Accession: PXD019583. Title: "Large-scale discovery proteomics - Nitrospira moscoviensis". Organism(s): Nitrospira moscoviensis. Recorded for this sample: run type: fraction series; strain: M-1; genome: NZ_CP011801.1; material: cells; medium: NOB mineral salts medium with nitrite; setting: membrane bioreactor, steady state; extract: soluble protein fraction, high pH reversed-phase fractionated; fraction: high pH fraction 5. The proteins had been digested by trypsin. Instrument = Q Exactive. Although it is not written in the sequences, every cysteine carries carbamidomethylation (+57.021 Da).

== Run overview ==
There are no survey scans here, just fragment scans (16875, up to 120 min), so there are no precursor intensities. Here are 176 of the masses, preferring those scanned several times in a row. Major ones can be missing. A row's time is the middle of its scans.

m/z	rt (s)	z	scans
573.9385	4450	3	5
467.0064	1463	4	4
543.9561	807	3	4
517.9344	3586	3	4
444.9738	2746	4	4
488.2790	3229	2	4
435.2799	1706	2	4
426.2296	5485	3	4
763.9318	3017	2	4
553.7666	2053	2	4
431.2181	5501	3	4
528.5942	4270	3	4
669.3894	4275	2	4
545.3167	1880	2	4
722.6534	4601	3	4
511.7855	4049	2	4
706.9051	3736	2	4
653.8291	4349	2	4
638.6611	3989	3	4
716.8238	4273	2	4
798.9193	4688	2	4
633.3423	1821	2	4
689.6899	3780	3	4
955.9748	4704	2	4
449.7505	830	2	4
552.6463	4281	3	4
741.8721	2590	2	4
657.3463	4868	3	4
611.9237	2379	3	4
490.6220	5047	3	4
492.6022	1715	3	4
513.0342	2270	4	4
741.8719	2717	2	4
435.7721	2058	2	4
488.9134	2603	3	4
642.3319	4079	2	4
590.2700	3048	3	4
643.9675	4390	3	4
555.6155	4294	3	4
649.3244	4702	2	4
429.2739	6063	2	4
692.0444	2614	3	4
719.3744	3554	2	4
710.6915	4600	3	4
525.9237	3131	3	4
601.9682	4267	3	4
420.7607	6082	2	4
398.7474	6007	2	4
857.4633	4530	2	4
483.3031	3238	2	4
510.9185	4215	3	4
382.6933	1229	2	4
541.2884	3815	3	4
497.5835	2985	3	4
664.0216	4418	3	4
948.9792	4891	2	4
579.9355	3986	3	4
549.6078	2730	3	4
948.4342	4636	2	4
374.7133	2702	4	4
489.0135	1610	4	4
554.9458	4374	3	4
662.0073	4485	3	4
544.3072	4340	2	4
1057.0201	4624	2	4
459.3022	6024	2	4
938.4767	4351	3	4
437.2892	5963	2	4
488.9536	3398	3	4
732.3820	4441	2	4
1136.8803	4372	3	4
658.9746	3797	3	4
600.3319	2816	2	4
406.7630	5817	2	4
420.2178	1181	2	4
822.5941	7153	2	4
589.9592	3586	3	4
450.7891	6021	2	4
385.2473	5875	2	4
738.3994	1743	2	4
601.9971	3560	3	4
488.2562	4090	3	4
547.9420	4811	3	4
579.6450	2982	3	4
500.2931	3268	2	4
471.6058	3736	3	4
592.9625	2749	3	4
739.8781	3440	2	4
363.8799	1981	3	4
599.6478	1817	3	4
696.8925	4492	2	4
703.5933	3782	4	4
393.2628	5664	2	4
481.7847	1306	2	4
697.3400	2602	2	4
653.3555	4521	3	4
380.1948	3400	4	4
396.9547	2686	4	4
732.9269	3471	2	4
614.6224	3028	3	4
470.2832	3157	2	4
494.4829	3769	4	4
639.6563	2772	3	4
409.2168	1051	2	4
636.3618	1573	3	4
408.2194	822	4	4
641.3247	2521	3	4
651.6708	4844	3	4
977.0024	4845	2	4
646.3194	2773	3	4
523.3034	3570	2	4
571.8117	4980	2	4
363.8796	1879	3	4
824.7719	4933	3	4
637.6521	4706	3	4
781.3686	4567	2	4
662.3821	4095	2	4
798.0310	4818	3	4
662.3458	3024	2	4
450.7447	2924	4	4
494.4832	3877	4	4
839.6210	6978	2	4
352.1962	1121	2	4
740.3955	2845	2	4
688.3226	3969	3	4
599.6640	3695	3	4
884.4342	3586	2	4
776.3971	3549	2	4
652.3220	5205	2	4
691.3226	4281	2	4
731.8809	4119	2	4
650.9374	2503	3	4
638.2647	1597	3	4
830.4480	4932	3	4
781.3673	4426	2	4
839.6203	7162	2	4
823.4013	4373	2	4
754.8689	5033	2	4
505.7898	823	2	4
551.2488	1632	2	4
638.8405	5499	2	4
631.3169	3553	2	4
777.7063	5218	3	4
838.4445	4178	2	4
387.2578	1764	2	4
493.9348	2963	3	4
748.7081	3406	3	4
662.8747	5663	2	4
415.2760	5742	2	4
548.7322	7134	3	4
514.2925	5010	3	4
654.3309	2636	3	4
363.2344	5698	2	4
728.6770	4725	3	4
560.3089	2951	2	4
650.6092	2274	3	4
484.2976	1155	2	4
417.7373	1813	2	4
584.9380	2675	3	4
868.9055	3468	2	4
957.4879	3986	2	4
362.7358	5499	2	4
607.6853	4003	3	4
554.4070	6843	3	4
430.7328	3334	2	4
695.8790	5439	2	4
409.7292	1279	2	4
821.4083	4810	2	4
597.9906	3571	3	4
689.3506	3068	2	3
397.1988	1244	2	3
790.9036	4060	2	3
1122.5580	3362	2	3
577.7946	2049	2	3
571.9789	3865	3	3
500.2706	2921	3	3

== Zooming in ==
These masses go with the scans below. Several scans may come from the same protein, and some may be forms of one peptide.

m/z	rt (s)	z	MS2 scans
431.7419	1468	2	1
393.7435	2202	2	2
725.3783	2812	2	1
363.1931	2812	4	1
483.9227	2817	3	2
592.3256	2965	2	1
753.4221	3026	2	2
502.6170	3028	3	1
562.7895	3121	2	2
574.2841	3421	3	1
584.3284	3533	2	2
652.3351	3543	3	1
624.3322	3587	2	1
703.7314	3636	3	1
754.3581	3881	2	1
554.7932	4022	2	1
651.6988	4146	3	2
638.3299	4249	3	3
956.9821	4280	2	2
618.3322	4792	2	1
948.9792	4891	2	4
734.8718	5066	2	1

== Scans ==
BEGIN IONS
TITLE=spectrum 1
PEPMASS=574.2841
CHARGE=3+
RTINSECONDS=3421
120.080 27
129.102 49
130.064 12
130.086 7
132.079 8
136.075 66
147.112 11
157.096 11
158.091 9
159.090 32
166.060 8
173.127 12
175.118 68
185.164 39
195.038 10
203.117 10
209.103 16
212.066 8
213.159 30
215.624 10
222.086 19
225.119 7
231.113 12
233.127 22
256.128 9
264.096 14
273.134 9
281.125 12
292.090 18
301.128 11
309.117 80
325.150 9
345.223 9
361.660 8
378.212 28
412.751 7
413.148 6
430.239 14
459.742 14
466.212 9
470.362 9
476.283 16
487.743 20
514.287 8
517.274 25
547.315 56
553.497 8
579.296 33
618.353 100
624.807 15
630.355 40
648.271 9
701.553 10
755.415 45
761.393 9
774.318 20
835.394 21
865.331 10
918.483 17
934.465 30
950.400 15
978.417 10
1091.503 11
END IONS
Top candidate: GRFDGDGCLLLSPASR [probable]
Source protein: CRISPR-associated protein, Cas6-related (cas6, A0A0K2GAP6)
Identified fragments: y1 +R 175.12, y4 +PAS 430.24, y4++ 215.62, y5 +S 517.27, y6 +L 630.36, b6 648.27, b8 +GC 865.33, b9 +L 978.42, b10 +L 1091.50, y1-NH3 158.09, Imm-F 120.08

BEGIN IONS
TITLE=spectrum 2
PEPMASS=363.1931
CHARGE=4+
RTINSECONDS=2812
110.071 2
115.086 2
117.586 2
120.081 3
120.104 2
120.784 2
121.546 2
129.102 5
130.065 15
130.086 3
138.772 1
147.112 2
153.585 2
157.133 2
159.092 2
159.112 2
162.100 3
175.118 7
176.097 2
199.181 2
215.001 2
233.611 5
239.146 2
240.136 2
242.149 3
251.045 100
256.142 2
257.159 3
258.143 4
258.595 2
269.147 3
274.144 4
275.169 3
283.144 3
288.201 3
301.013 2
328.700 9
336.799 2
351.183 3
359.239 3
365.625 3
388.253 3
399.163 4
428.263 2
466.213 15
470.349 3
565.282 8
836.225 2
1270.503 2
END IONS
Top candidate: RGHDVPWDVLQK [confident]
Source protein: Serine--tRNA ligase (serS, A0A0K2GAW0)
Identified fragments: y1 +K 147.11, y2 +Q 275.17, y3 +L 388.25, b3 +RGH 351.18, b3++ 176.10, b4 +D 466.21, b4++ 233.61, b5 +V 565.28, b5++ 283.14, y1-H2O 129.10, y1-NH3 130.09, y2-H2O 257.16, y2-NH3 258.14, PWD internal 399.16, Imm-H 110.07, Imm-W 159.09

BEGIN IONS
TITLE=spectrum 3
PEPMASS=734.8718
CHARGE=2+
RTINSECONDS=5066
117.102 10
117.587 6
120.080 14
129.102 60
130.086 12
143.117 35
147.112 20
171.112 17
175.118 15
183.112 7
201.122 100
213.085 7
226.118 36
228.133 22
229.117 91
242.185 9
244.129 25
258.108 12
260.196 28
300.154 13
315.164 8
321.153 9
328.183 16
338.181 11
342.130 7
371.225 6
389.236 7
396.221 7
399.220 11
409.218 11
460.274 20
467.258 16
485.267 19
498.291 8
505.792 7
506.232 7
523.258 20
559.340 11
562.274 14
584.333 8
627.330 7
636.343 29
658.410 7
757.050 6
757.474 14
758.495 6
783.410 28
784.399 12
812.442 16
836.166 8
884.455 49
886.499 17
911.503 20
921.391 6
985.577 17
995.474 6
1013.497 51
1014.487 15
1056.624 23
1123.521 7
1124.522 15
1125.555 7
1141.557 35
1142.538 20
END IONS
Top candidate: DLVQETFLNAYR [confident]
Source protein: Putative RNA polymerase sigma-E factor (Sigma-24) (NITMOv2_4588, A0A0K2GJ48)
Identified fragments: y1 +R 175.12, y2 +Y 338.18, y3 +A 409.22, y4 +N 523.26, y5 +L 636.34, y6 +F 783.41, y7 +T 884.46, y8 +E 1013.50, y9 +Q 1141.56, b2 +DL 229.12, b3 +V 328.18, y2-NH3 321.15, y4-NH3 506.23, y9-NH3 1124.52, y9-H2O++ 562.27, a2 201.12, VQ internal 228.13, QE internal 258.11, Imm-F 120.08
Likely co-fragmented peptide: GIDKAVEVVVAELK, charge 2, m/z 735.43; its peaks: y1 147.11, b2 171.11, y2 260.20, y3 389.24, y4 460.27, b5 485.27, y5 559.34, b6 584.33, y6 658.41, y7 757.47, b8 812.44, y10 1056.62

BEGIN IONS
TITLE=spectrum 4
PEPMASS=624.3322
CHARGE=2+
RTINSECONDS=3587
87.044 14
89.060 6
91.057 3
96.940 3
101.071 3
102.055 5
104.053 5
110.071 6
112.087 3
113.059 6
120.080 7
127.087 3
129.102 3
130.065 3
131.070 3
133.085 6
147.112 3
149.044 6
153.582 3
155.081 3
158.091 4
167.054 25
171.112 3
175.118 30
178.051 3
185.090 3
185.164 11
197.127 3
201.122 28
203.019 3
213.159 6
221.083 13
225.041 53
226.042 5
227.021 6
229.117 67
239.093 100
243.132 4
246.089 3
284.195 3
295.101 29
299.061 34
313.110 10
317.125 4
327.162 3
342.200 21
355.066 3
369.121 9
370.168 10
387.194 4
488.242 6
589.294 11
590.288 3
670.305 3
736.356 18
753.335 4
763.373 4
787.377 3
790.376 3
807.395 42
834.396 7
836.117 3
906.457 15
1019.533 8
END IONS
Top candidate: VELVAFTTPDR [confident]
Source protein: Serine--tRNA ligase (serS, A0A0K2GAW0)
Identified fragments: y1 +R 175.12, y3 +PD 387.19, y4 +T 488.24, y5 +T 589.29, y6 +F 736.36, y7 +A 807.40, y8 +V 906.46, y9 +L 1019.53, b2 +VE 229.12, b3 +L 342.20, y1-NH3 158.09, y3-NH3 370.17, y7-NH3 790.38, a2 201.12, LVA internal 284.20, Imm-E 102.06, Imm-R-NH3 112.09, Imm-F 120.08

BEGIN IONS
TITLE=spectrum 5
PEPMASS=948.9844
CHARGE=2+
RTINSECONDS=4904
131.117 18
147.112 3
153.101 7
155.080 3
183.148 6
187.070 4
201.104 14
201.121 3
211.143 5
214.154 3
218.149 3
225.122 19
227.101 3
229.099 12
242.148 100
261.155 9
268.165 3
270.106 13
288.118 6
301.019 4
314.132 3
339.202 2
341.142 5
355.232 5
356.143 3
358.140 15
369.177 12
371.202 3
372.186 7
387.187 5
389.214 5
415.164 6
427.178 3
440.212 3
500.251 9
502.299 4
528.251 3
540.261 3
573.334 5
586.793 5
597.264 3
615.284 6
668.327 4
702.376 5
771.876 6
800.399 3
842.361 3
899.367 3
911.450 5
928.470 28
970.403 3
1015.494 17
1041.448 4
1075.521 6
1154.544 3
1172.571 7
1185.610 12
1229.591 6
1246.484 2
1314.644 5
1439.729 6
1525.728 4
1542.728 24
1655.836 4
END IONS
Top candidate: LQIPMEGLSPEEALQNK [confident]
Source protein: Putative RNA polymerase sigma-E factor (Sigma-24) (NITMOv2_4588, A0A0K2GJ48)
Identified fragments: y1 +K 147.11, y2 +N 261.16, y3 +Q 389.21, y4 +L 502.30, y5 +A 573.33, y6 +E 702.38, y8 +PE 928.47, y9 +S 1015.49, y11 +GL 1185.61, y12 +E 1314.64, y14 +PM 1542.73, y14++ 771.88, y15 +I 1655.84, b2 +LQ 242.15, b3 +I 355.23, y3-H2O 371.20, y3-NH3 372.19, y8-NH3 911.45, y14-NH3 1525.73, b2-NH3 225.12, a2 214.15, IP-CO internal 183.15, EG internal 187.07, PM-CO internal 201.10, LS internal 201.12, IP internal 211.14, PE internal 227.10, PM internal 229.10, SPE internal 314.13, QIP internal 339.20, PEE internal 356.14, PME internal 358.14, EGLS internal 387.19, PMEG internal 415.16, PEEA internal 427.18, PMEGL internal 528.25, PEEAL internal 540.26, PEEALQ internal 668.33

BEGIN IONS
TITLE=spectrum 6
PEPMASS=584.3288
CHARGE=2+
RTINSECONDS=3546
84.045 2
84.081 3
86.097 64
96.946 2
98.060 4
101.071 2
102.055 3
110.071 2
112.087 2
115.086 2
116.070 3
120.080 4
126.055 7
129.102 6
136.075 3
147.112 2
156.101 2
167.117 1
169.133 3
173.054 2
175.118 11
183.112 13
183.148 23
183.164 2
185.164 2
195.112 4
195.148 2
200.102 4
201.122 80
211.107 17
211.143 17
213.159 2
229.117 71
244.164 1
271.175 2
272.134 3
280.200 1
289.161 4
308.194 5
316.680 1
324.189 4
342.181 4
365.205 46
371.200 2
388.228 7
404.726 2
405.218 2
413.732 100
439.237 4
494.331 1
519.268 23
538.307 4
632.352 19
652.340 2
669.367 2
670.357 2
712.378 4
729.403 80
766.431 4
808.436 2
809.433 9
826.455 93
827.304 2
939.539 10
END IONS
Top candidate: EVLPPLMVNR [confident]
Source protein: Serine--tRNA ligase (serS, A0A0K2GAW0)
Identified fragments: y1 +R 175.12, y2 +N 289.16, y3 +V 388.23, y4 +M 519.27, y5 +L 632.35, y5++ 316.68, y6 +P 729.40, y6++ 365.21, y7 +P 826.46, y7++ 413.73, y8 +L 939.54, b2 +EV 229.12, y2-NH3 272.13, y3-NH3 371.20, y6-NH3 712.38, y7-NH3 809.43, y7-NH3++ 405.22, b2-H2O 211.11, b3-H2O 324.19, a1 102.06, a2 201.12, PP-CO internal 167.12, LP-CO internal 183.15, VL-CO internal 185.16, PP internal 195.11, LP internal 211.14, VL internal 213.16, LPP internal 308.19, PLM internal 342.18, PPLM internal 439.24, Imm-E-H2O 84.05, Imm-L/I 86.10, Imm-R-NH3 112.09

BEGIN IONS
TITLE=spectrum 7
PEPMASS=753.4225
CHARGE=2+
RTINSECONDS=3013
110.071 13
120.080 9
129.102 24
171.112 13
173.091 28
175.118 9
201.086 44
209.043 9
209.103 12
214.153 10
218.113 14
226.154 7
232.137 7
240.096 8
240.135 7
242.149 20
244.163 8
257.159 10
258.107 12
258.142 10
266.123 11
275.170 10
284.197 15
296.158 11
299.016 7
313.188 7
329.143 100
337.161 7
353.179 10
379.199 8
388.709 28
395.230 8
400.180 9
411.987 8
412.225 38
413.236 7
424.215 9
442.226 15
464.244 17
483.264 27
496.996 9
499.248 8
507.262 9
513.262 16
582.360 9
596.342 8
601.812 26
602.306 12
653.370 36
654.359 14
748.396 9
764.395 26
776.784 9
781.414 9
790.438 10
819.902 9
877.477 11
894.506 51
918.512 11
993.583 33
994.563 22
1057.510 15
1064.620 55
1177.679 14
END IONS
Top candidate: AEQIAVLQGLAHQK [confident]
Source protein: Metal-dependent carboxypeptidase (NITMOv2_0918, A0A0K2G9S9)
Identified fragments: y2 +QK 275.17, y3 +H 412.23, y4 +A 483.26, y5 +L 596.34, y6 +G 653.37, y8 +LQ 894.51, y9 +V 993.58, y10 +A 1064.62, b2 +AE 201.09, b3 +Q 329.14, b4 +I 442.23, b5 +A 513.26, y1-H2O 129.10, y2-H2O 257.16, y2-NH3 258.14, y7-NH3 764.40, y8-NH3 877.48, b4-H2O 424.22, a2 173.09, AV internal 171.11, AH internal 209.10, QI-CO internal 214.15, EQ-H2O internal 240.10, QI internal 242.15, EQ internal 258.11, HQ internal 266.12, IAV internal 284.20, AHQ internal 337.16, Imm-H 110.07

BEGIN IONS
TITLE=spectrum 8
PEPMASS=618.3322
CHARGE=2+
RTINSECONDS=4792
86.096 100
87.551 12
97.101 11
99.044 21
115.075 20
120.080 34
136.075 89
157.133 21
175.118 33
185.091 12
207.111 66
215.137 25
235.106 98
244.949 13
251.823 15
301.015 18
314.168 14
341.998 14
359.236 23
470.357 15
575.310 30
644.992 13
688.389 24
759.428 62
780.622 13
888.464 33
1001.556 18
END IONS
Top candidate: YALEAITDALR [confident]
Source protein: Oxidoreductase, Glucose/ribitol dehydrogenase family (NITMOv2_2534, A0A0K2GED2)
Identified fragments: y1 +R 175.12, y3 +AL 359.24, y5 +TD 575.31, y6 +I 688.39, y7 +A 759.43, y8 +E 888.46, y9 +L 1001.56, b2 +YA 235.11, a2 207.11, IT internal 215.14, ALE internal 314.17, Imm-L/I 86.10, Imm-Y 136.08

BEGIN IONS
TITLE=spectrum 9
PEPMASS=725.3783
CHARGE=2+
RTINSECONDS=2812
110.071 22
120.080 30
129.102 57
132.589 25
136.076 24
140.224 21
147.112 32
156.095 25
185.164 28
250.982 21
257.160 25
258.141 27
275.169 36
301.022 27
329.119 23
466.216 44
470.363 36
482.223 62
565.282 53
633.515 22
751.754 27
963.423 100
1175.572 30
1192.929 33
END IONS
Same neutral mass as scan 2, in a different charge state and at about the same time. Recurring here: that scan's b4, b5, y1 and y2.
Top candidate: RGHDVPWDVLQK [probable]
Source protein: Serine--tRNA ligase (serS, A0A0K2GAW0)
Identified fragments: y1 +K 147.11, y2 +Q 275.17, b4 466.22, b5 +V 565.28, b8 +PWD 963.42, b8++ 482.22, b10 +VL 1175.57, y1-H2O 129.10, y2-H2O 257.16, y2-NH3 258.14, Imm-H 110.07

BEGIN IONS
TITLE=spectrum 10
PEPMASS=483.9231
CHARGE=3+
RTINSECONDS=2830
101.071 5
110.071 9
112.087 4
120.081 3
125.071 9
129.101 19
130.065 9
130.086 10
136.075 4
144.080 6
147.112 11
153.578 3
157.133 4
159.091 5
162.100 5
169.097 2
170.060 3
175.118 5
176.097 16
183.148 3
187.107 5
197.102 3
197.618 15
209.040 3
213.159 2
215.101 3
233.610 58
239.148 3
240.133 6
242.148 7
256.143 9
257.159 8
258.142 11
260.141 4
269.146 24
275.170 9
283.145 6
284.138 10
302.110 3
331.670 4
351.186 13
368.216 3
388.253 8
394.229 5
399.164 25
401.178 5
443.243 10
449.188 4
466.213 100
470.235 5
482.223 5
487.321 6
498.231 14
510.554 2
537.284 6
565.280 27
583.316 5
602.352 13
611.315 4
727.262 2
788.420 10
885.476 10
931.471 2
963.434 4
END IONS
Same neutral mass as scan 2, at another charge and at about the same time. Recurring here: scan 2's b3++, b4, b4++, b5, b5++, y1, y2 and y3.
Top candidate: RGHDVPWDVLQK [confident]
Source protein: Serine--tRNA ligase (serS, A0A0K2GAW0)
Identified fragments: y1 +K 147.11, y2 +Q 275.17, y3 +L 388.25, y4 +V 487.32, y5 +D 602.35, y6 +W 788.42, y7 +P 885.48, y7++ 443.24, b3 +RGH 351.19, b3++ 176.10, b4 +D 466.21, b4++ 233.61, b5 +V 565.28, b5++ 283.15, b6++ +P 331.67, b8 +WD 963.43, b8++ 482.22, y1-H2O 129.10, y1-NH3 130.09, y2-H2O 257.16, y2-NH3 258.14, b2-NH3 197.10, b4-NH3 449.19, a5 537.28, DV-CO internal 187.11, VL internal 213.16, DV internal 215.10, LQ internal 242.15, PW-CO internal 256.14, PW internal 284.14, WD internal 302.11, PWD internal 399.16, WDV internal 401.18, DVPW internal 498.23, PWDVL internal 611.32, Imm-Q 101.07, Imm-H 110.07, Imm-R-NH3 112.09, Imm-W 159.09

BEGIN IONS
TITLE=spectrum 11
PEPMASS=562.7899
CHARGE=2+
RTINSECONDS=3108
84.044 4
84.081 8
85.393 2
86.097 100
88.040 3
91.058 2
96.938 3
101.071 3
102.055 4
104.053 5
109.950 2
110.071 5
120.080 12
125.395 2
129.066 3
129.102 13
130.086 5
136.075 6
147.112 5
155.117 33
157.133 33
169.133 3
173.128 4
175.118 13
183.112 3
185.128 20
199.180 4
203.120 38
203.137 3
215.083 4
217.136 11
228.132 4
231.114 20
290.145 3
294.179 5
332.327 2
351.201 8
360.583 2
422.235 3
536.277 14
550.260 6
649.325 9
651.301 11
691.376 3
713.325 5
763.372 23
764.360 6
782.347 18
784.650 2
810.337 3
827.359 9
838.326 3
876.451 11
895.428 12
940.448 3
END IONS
Top candidate: ALINYM[Oxidation]LDR [confident]
Source protein: Serine--tRNA ligase (serS, A0A0K2GAW0)
Identified fragments: y1 +R 175.12, y2 +D 290.15, y4 +M[Oxidation]L 550.26, y5 +Y 713.33, y6 +N 827.36, y7 +I 940.45, b2 +AL 185.13, y5-CH4SO 649.33, y6-CH4SO 763.37, y6-NH3 810.34, y7-CH4SO 876.45, a2 157.13, Imm-L/I 86.10, Imm-D 88.04, Imm-M 104.05, Imm-Y 136.08
Likely co-fragmented peptide: VMIMDGGAGFK, charge 2, m/z 563.27; its peaks: y1 147.11, b2 231.11, y2 294.18, y3 351.20, y4 422.24, y6 536.28, y7 651.30, y8 782.35, y9 895.43

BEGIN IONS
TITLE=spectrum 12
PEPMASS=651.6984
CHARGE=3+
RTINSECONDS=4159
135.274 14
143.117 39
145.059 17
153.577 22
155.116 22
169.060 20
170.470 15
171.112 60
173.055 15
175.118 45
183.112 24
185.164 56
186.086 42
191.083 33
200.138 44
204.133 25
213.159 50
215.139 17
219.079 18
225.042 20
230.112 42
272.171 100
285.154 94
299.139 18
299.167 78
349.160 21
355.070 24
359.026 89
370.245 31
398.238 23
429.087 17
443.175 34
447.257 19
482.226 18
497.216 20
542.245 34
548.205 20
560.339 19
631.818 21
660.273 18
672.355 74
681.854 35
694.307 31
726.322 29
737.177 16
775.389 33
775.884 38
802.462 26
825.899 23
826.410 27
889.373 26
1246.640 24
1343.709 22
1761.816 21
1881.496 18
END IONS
Top candidate: LGQVLVPTEDVIEIKDGK [confident]
Source protein: Transcription termination/antitermination protein NusG (nusG, A0A0K2G9J3)
Identified fragments: y2 +GK 204.13, y4 +KD 447.26, y5 +I 560.34, y7 +IE 802.46, y11 1246.64, y12 +P 1343.71, y12++ 672.36, b2 +LG 171.11, b3 +Q 299.17, b4 +V 398.24, a2 143.12, a4 370.25, GQV internal 285.15, PTED internal 443.18, PTEDV internal 542.25

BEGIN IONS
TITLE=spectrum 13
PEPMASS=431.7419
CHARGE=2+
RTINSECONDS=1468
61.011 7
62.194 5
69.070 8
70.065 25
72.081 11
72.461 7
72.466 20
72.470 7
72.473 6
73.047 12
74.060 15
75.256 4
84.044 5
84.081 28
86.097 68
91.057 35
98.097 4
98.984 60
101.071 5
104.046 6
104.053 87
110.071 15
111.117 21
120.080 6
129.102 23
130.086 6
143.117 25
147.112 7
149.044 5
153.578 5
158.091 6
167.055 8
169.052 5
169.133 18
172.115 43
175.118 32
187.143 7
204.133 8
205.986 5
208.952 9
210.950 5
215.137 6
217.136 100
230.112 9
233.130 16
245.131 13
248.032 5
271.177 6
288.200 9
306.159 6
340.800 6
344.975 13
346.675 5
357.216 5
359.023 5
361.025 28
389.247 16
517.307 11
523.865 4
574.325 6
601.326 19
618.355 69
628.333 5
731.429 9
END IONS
Top candidate: MLTQTLR [confident]
Source protein: Putative HTH-type transcriptional regulator YtfH (NITMOv2_1944, A0A0K2GBN6)
Identified fragments: y1 +R 175.12, y2 +L 288.20, y3 +T 389.25, y4 +Q 517.31, y5 +T 618.36, b2 +ML 245.13, y1-NH3 158.09, y2-NH3 271.18, y5-NH3 601.33, y6-H2O++ 357.22, a2 217.14, LT-CO internal 187.14, LT internal 215.14, TQ internal 230.11, Imm-T 74.06, Imm-Q-NH3 84.04, Imm-L/I 86.10, Imm-Q 101.07, Imm-M 104.05

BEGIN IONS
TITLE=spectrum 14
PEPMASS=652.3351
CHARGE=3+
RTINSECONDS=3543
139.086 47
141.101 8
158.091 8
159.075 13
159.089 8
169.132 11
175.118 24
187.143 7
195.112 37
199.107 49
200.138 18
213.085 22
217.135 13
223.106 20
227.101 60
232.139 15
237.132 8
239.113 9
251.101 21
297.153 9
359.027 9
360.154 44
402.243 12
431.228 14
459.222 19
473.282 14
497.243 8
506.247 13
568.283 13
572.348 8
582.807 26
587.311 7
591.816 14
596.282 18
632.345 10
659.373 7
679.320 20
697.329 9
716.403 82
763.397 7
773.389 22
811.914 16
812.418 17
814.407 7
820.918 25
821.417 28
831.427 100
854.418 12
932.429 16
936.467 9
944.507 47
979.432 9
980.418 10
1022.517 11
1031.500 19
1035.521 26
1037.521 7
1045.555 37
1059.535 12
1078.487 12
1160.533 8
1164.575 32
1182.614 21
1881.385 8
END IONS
Top candidate: DAKPDFVHTLN[Deamidated]GSGLAVGR [confident]
Source protein: Serine--tRNA ligase (serS, A0A0K2GAW0)
Identified fragments: y1 +R 175.12, y2 +G 232.14, y4 +AV 402.24, y6 +GL 572.35, y7 +S 659.37, y8 +G 716.40, y9 +N[Deamidated] 831.43, y10 +L 944.51, y11 +T 1045.56, y12 +H 1182.61, y12++ 591.82, y16++ 820.92, b9++ 506.25, y1-NH3 158.09, y9-NH3 814.41, y12-H2O++ 582.81, y13-H2O++ 632.35, y16-H2O++ 811.91, b3-H2O 297.15, b9-H2O++ 497.24, a2 159.08, AK internal 200.14, PD internal 213.09, VH internal 237.13, HT internal 239.11, PDF internal 360.15, PDFV internal 459.22, PDFVH internal 596.28, PDFVHT internal 697.33, y16-H2O++ isotope 812.42, y16++ isotope 821.42

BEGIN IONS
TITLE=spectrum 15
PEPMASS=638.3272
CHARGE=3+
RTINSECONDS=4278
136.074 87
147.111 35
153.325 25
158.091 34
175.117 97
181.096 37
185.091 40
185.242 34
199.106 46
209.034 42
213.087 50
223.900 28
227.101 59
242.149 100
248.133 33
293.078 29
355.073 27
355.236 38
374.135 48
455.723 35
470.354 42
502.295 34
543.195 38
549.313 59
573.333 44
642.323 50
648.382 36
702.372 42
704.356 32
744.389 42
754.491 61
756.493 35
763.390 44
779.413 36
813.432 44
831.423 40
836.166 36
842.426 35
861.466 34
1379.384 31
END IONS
Relative to scan 5, the neutral mass is about 16.01 Da heavier. Shared peaks include scan 5's b2, b3, y1, y4, y5 and y6.
Top candidate: LQIPM[Oxidation]EGLSPEEALQNK [probable]
Source protein: Putative RNA polymerase sigma-E factor (Sigma-24) (NITMOv2_4588, A0A0K2GJ48)
Identified fragments: y1 +K 147.11, y4 +LQN 502.30, y5 +A 573.33, y6 +E 702.37, y7 +E 831.42, b2 +LQ 242.15, b3 +I 355.24

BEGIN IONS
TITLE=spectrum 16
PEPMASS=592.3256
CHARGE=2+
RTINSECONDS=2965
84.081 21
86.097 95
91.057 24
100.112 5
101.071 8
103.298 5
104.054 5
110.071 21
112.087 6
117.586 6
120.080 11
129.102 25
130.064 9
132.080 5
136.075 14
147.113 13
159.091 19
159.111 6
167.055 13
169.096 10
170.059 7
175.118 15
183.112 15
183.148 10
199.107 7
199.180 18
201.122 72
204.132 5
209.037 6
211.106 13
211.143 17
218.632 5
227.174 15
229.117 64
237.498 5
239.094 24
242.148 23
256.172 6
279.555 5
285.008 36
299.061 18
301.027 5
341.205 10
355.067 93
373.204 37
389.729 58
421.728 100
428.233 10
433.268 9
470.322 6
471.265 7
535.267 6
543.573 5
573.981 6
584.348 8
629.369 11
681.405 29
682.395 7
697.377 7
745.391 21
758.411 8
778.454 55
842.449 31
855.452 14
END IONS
Relative to scan 6, the neutral mass is about 15.99 Da heavier. Shared peaks include scan 6's b2 and y1. Moved by the same mass, divided by the ion's charge: scan 6's y4 to 535.27, y6 to 745.39, y6++ to 373.20, y7 to 842.45, y7++ to 421.73.
Top candidate: EVLPPLM[Oxidation]VNR [confident]
Source protein: Serine--tRNA ligase (serS, A0A0K2GAW0)
Identified fragments: y1 +R 175.12, y4 +M[Oxidation]VN 535.27, y6 +PL 745.39, y6++ 373.20, y7 +P 842.45, y7++ 421.73, b2 +EV 229.12, y4-CH4SO 471.27, y5-CH4SO 584.35, y6-CH4SO++ 341.21, y7-CH4SO 778.45, y7-CH4SO++ 389.73, b2-H2O 211.11, a2 201.12, Imm-L/I 86.10, Imm-M 104.05, Imm-R-NH3 112.09

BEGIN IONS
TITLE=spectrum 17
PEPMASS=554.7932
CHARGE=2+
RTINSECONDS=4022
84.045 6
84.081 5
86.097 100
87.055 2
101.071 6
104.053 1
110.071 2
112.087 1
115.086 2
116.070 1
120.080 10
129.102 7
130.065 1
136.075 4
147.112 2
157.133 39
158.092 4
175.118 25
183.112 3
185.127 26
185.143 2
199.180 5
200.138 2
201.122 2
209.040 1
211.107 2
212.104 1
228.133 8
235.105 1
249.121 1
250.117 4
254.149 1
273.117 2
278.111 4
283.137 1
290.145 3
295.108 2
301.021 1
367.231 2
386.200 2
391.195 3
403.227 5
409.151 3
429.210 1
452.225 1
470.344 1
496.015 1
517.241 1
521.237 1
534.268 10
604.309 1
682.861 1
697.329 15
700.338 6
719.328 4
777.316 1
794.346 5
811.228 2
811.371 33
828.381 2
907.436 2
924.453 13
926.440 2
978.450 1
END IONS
Relative to scan 11, the neutral mass is about 15.99 Da lighter. The peaks in common include scan 11's b2, y1 and y2. Shifted by that mass: that scan's y4 to 534.27, y5 to 697.33, y6 to 811.37, y7 to 924.45.
Top candidate: ALINYMLDR [confident]
Source protein: Serine--tRNA ligase (serS, A0A0K2GAW0)
Identified fragments: y1 +R 175.12, y2 +D 290.15, y3 +L 403.23, y4 +M 534.27, y5 +Y 697.33, y6 +N 811.37, y7 +I 924.45, b2 +AL 185.13, y1-NH3 158.09, y2-NH3 273.12, y3-NH3 386.20, y4-NH3 517.24, y6-NH3 794.35, y7-NH3 907.44, a2 157.13, IN-CO internal 200.14, IN internal 228.13, NY-CO internal 250.12, NY internal 278.11, YM internal 295.11, INY internal 391.20, NYM internal 409.15, Imm-L/I 86.10, Imm-N 87.06, Imm-M 104.05, Imm-R-NH3 112.09, Imm-Y 136.08

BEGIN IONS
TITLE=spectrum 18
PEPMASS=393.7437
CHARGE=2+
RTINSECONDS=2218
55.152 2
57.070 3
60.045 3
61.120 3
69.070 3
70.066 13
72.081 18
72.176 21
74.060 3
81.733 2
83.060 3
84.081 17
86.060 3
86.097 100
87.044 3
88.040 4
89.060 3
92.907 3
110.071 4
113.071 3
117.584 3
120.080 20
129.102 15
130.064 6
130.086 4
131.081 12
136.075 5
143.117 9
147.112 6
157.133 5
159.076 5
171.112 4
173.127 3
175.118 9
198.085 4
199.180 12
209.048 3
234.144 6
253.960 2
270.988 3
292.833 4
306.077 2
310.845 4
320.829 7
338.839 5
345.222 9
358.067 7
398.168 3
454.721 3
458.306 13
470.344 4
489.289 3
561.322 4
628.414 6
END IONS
Top candidate: ASGILGIR [possible]
Source protein: 3-oxoacyl-[acyl-carrier-protein] synthase 3 (fabH, A0A0K2G958), if the peptide is right
Identified fragments: y1 +R 175.12, y3 +GI 345.22, y4 +L 458.31, y6 +GI 628.41, b2 +AS 159.08, b3-H2O 198.09, a2 131.08, Imm-S 60.05, Imm-L/I 86.10

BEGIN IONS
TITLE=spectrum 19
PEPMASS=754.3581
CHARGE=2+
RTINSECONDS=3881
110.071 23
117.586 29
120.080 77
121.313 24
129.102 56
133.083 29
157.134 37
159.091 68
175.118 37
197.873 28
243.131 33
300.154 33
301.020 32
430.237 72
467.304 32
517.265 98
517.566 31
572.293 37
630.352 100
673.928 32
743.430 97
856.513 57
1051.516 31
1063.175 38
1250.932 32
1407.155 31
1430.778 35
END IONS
Relative to scan 1, the neutral mass is about 213.13 Da lighter. Recurring here: that scan's y1, y4, y5 and y6.
Top candidate: FDGDGCLLLSPASR [probable]
Source protein: CRISPR-associated protein, Cas6-related (cas6, A0A0K2GAP6)
Identified fragments: y1 +R 175.12, y4 +PAS 430.24, y5 +S 517.27, y6 +L 630.35, y7 +L 743.43, y8 +L 856.51, Imm-F 120.08

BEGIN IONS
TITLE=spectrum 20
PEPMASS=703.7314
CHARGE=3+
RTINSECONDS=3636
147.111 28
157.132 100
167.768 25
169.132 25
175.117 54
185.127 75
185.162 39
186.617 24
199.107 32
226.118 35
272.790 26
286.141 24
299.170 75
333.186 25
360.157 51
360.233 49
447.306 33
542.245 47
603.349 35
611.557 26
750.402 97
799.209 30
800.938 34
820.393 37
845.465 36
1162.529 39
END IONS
Against scan 12, the neutral mass is about 156.10 Da heavier. Shared peaks include scan 12's b3. Moved by the same mass, divided by the ion's charge: scan 12's y2 to 360.23 (y3 here), y4 to 603.35 (y5 here), y12++ to 750.40 (y13++ here).
Top candidate: LGQVLVPTEDVIEIKDGKR [probable]
Source protein: Transcription termination/antitermination protein NusG (nusG, A0A0K2G9J3)
Identified fragments: y1 +R 175.12, y3 +GK 360.23, y5 +KD 603.35, y13++ 750.40, b3 +LGQ 299.17, PTEDV internal 542.25

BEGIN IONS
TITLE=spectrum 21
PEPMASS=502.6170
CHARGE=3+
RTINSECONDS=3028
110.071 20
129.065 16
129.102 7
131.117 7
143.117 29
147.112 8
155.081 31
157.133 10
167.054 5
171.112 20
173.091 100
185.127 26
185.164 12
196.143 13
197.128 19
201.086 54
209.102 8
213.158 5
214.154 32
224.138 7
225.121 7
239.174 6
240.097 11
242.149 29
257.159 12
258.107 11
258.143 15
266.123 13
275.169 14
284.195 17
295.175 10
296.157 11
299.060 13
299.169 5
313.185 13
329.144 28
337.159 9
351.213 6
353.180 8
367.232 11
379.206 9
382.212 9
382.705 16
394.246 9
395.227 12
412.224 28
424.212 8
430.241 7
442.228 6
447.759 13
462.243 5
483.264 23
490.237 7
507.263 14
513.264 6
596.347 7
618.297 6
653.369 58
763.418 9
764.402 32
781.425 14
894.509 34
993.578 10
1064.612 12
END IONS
Same neutral mass as scan 7, in a different charge state and at about the same time. The peaks in common include scan 7's y2, y3, y4, y5, y6, y8, y9 and y10.
Top candidate: AEQIAVLQGLAHQK [confident]
Source protein: Metal-dependent carboxypeptidase (NITMOv2_0918, A0A0K2G9S9)
Identified fragments: y1 +K 147.11, y2 +Q 275.17, y3 +H 412.22, y4 +A 483.26, y5 +L 596.35, y6 +G 653.37, y7 +Q 781.43, y8 +L 894.51, y8++ 447.76, y9 +V 993.58, y10 +A 1064.61, b2 +AE 201.09, b3 +Q 329.14, b4 +I 442.23, b5 +A 513.26, y1-H2O 129.10, y2-H2O 257.16, y2-NH3 258.14, y7-NH3 764.40, y7-NH3++ 382.71, b4-H2O 424.21, a2 173.09, AV-CO internal 143.12, IA-CO internal 157.13, AV internal 171.11, IA internal 185.13, VL-CO internal 185.16, AH internal 209.10, VL internal 213.16, QI-CO internal 214.15, EQ-H2O internal 240.10, QI internal 242.15, EQ internal 258.11, HQ internal 266.12, IAV internal 284.20, LQG internal 299.17, QIA internal 313.19, AHQ internal 337.16, GLAH internal 379.21, Imm-H 110.07

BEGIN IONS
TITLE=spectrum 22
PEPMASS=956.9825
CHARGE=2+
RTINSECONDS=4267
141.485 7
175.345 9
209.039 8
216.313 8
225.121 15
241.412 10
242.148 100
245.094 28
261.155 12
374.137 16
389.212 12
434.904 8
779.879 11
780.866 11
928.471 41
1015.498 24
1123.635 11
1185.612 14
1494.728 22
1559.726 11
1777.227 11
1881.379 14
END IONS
Compared with scan 5, the neutral mass is about 16.00 Da heavier. Shared peaks include that scan's b2, y2, y3, y8, y9 and y11. Moved by the same mass, divided by the ion's charge: that scan's y14++ to 779.88.
Top candidate: LQIPM[Oxidation]EGLSPEEALQNK [probable]
Source protein: Putative RNA polymerase sigma-E factor (Sigma-24) (NITMOv2_4588, A0A0K2GJ48)
Identified fragments: y2 +NK 261.16, y3 +Q 389.21, y8 928.47, y9 +S 1015.50, y11 +GL 1185.61, y14++ +PM[Oxidation]E 779.88, b2 +LQ 242.15, y14-CH4SO 1494.73, b2-NH3 225.12, PM[Oxidation] internal 245.09, PM[Oxidation]E internal 374.14

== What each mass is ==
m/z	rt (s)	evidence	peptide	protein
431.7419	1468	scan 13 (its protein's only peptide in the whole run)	MLTQTLR	Putative HTH-type transcriptional regulator YtfH (A0A0K2GBN6) (rests on one peptide)
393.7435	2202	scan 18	ASGILGIR (uncertain)	fabH, if the peptide is right
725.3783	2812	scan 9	RGHDVPWDVLQK	serS
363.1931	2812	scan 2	RGHDVPWDVLQK	serS
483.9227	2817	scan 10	RGHDVPWDVLQK	serS
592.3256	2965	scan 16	EVLPPLM[Oxidation]VNR	serS
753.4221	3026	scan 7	AEQIAVLQGLAHQK	Metal-dependent carboxypeptidase (A0A0K2G9S9)
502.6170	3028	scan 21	AEQIAVLQGLAHQK	Metal-dependent carboxypeptidase (A0A0K2G9S9)
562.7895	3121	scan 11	ALINYM[Oxidation]LDR	serS
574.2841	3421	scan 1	GRFDGDGCLLLSPASR	cas6
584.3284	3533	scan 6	EVLPPLMVNR	serS
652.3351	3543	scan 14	DAKPDFVHTLN[Deamidated]GSGLAVGR	serS
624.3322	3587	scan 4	VELVAFTTPDR	serS
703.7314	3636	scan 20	LGQVLVPTEDVIEIKDGKR	nusG
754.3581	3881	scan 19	FDGDGCLLLSPASR	cas6
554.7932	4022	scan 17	ALINYMLDR	serS
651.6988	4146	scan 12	LGQVLVPTEDVIEIKDGK	nusG
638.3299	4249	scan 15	LQIPM[Oxidation]EGLSPEEALQNK	Putative RNA polymerase sigma-E factor (Sigma-24) (A0A0K2GJ48)
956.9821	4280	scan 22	LQIPM[Oxidation]EGLSPEEALQNK	Putative RNA polymerase sigma-E factor (Sigma-24) (A0A0K2GJ48)
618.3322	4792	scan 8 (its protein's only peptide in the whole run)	YALEAITDALR	Oxidoreductase, Glucose/ribitol dehydrogenase family (A0A0K2GED2) (rests on one peptide)
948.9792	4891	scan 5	LQIPMEGLSPEEALQNK	Putative RNA polymerase sigma-E factor (Sigma-24) (A0A0K2GJ48)
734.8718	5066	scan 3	DLVQETFLNAYR	Putative RNA polymerase sigma-E factor (Sigma-24) (A0A0K2GJ48)

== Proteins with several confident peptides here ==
- Scans 1 and 19: 2 peptides of CRISPR-associated protein, Cas6-related (cas6, A0A0K2GAP6). These scans cover residues 47-62 of its 197 residues.
- Scans 2, 4, 6, 9, 10, 11, 14, 16 and 17: 5 peptides of Serine--tRNA ligase (serS, A0A0K2GAW0). These scans cover residues 21-32, 175-183, 192-201, 283-293 and 375-393 of its 428 residues.
- Scans 3, 5, 15 and 22: 2 peptides of Putative RNA polymerase sigma-E factor (Sigma-24) (NITMOv2_4588, A0A0K2GJ48). These scans cover residues 50-61 and 114-130 of its 207 residues.
- Scans 12 and 20: 2 peptides of Transcription termination/antitermination protein NusG (nusG, A0A0K2G9J3). These scans cover residues 35-53 of its 178 residues.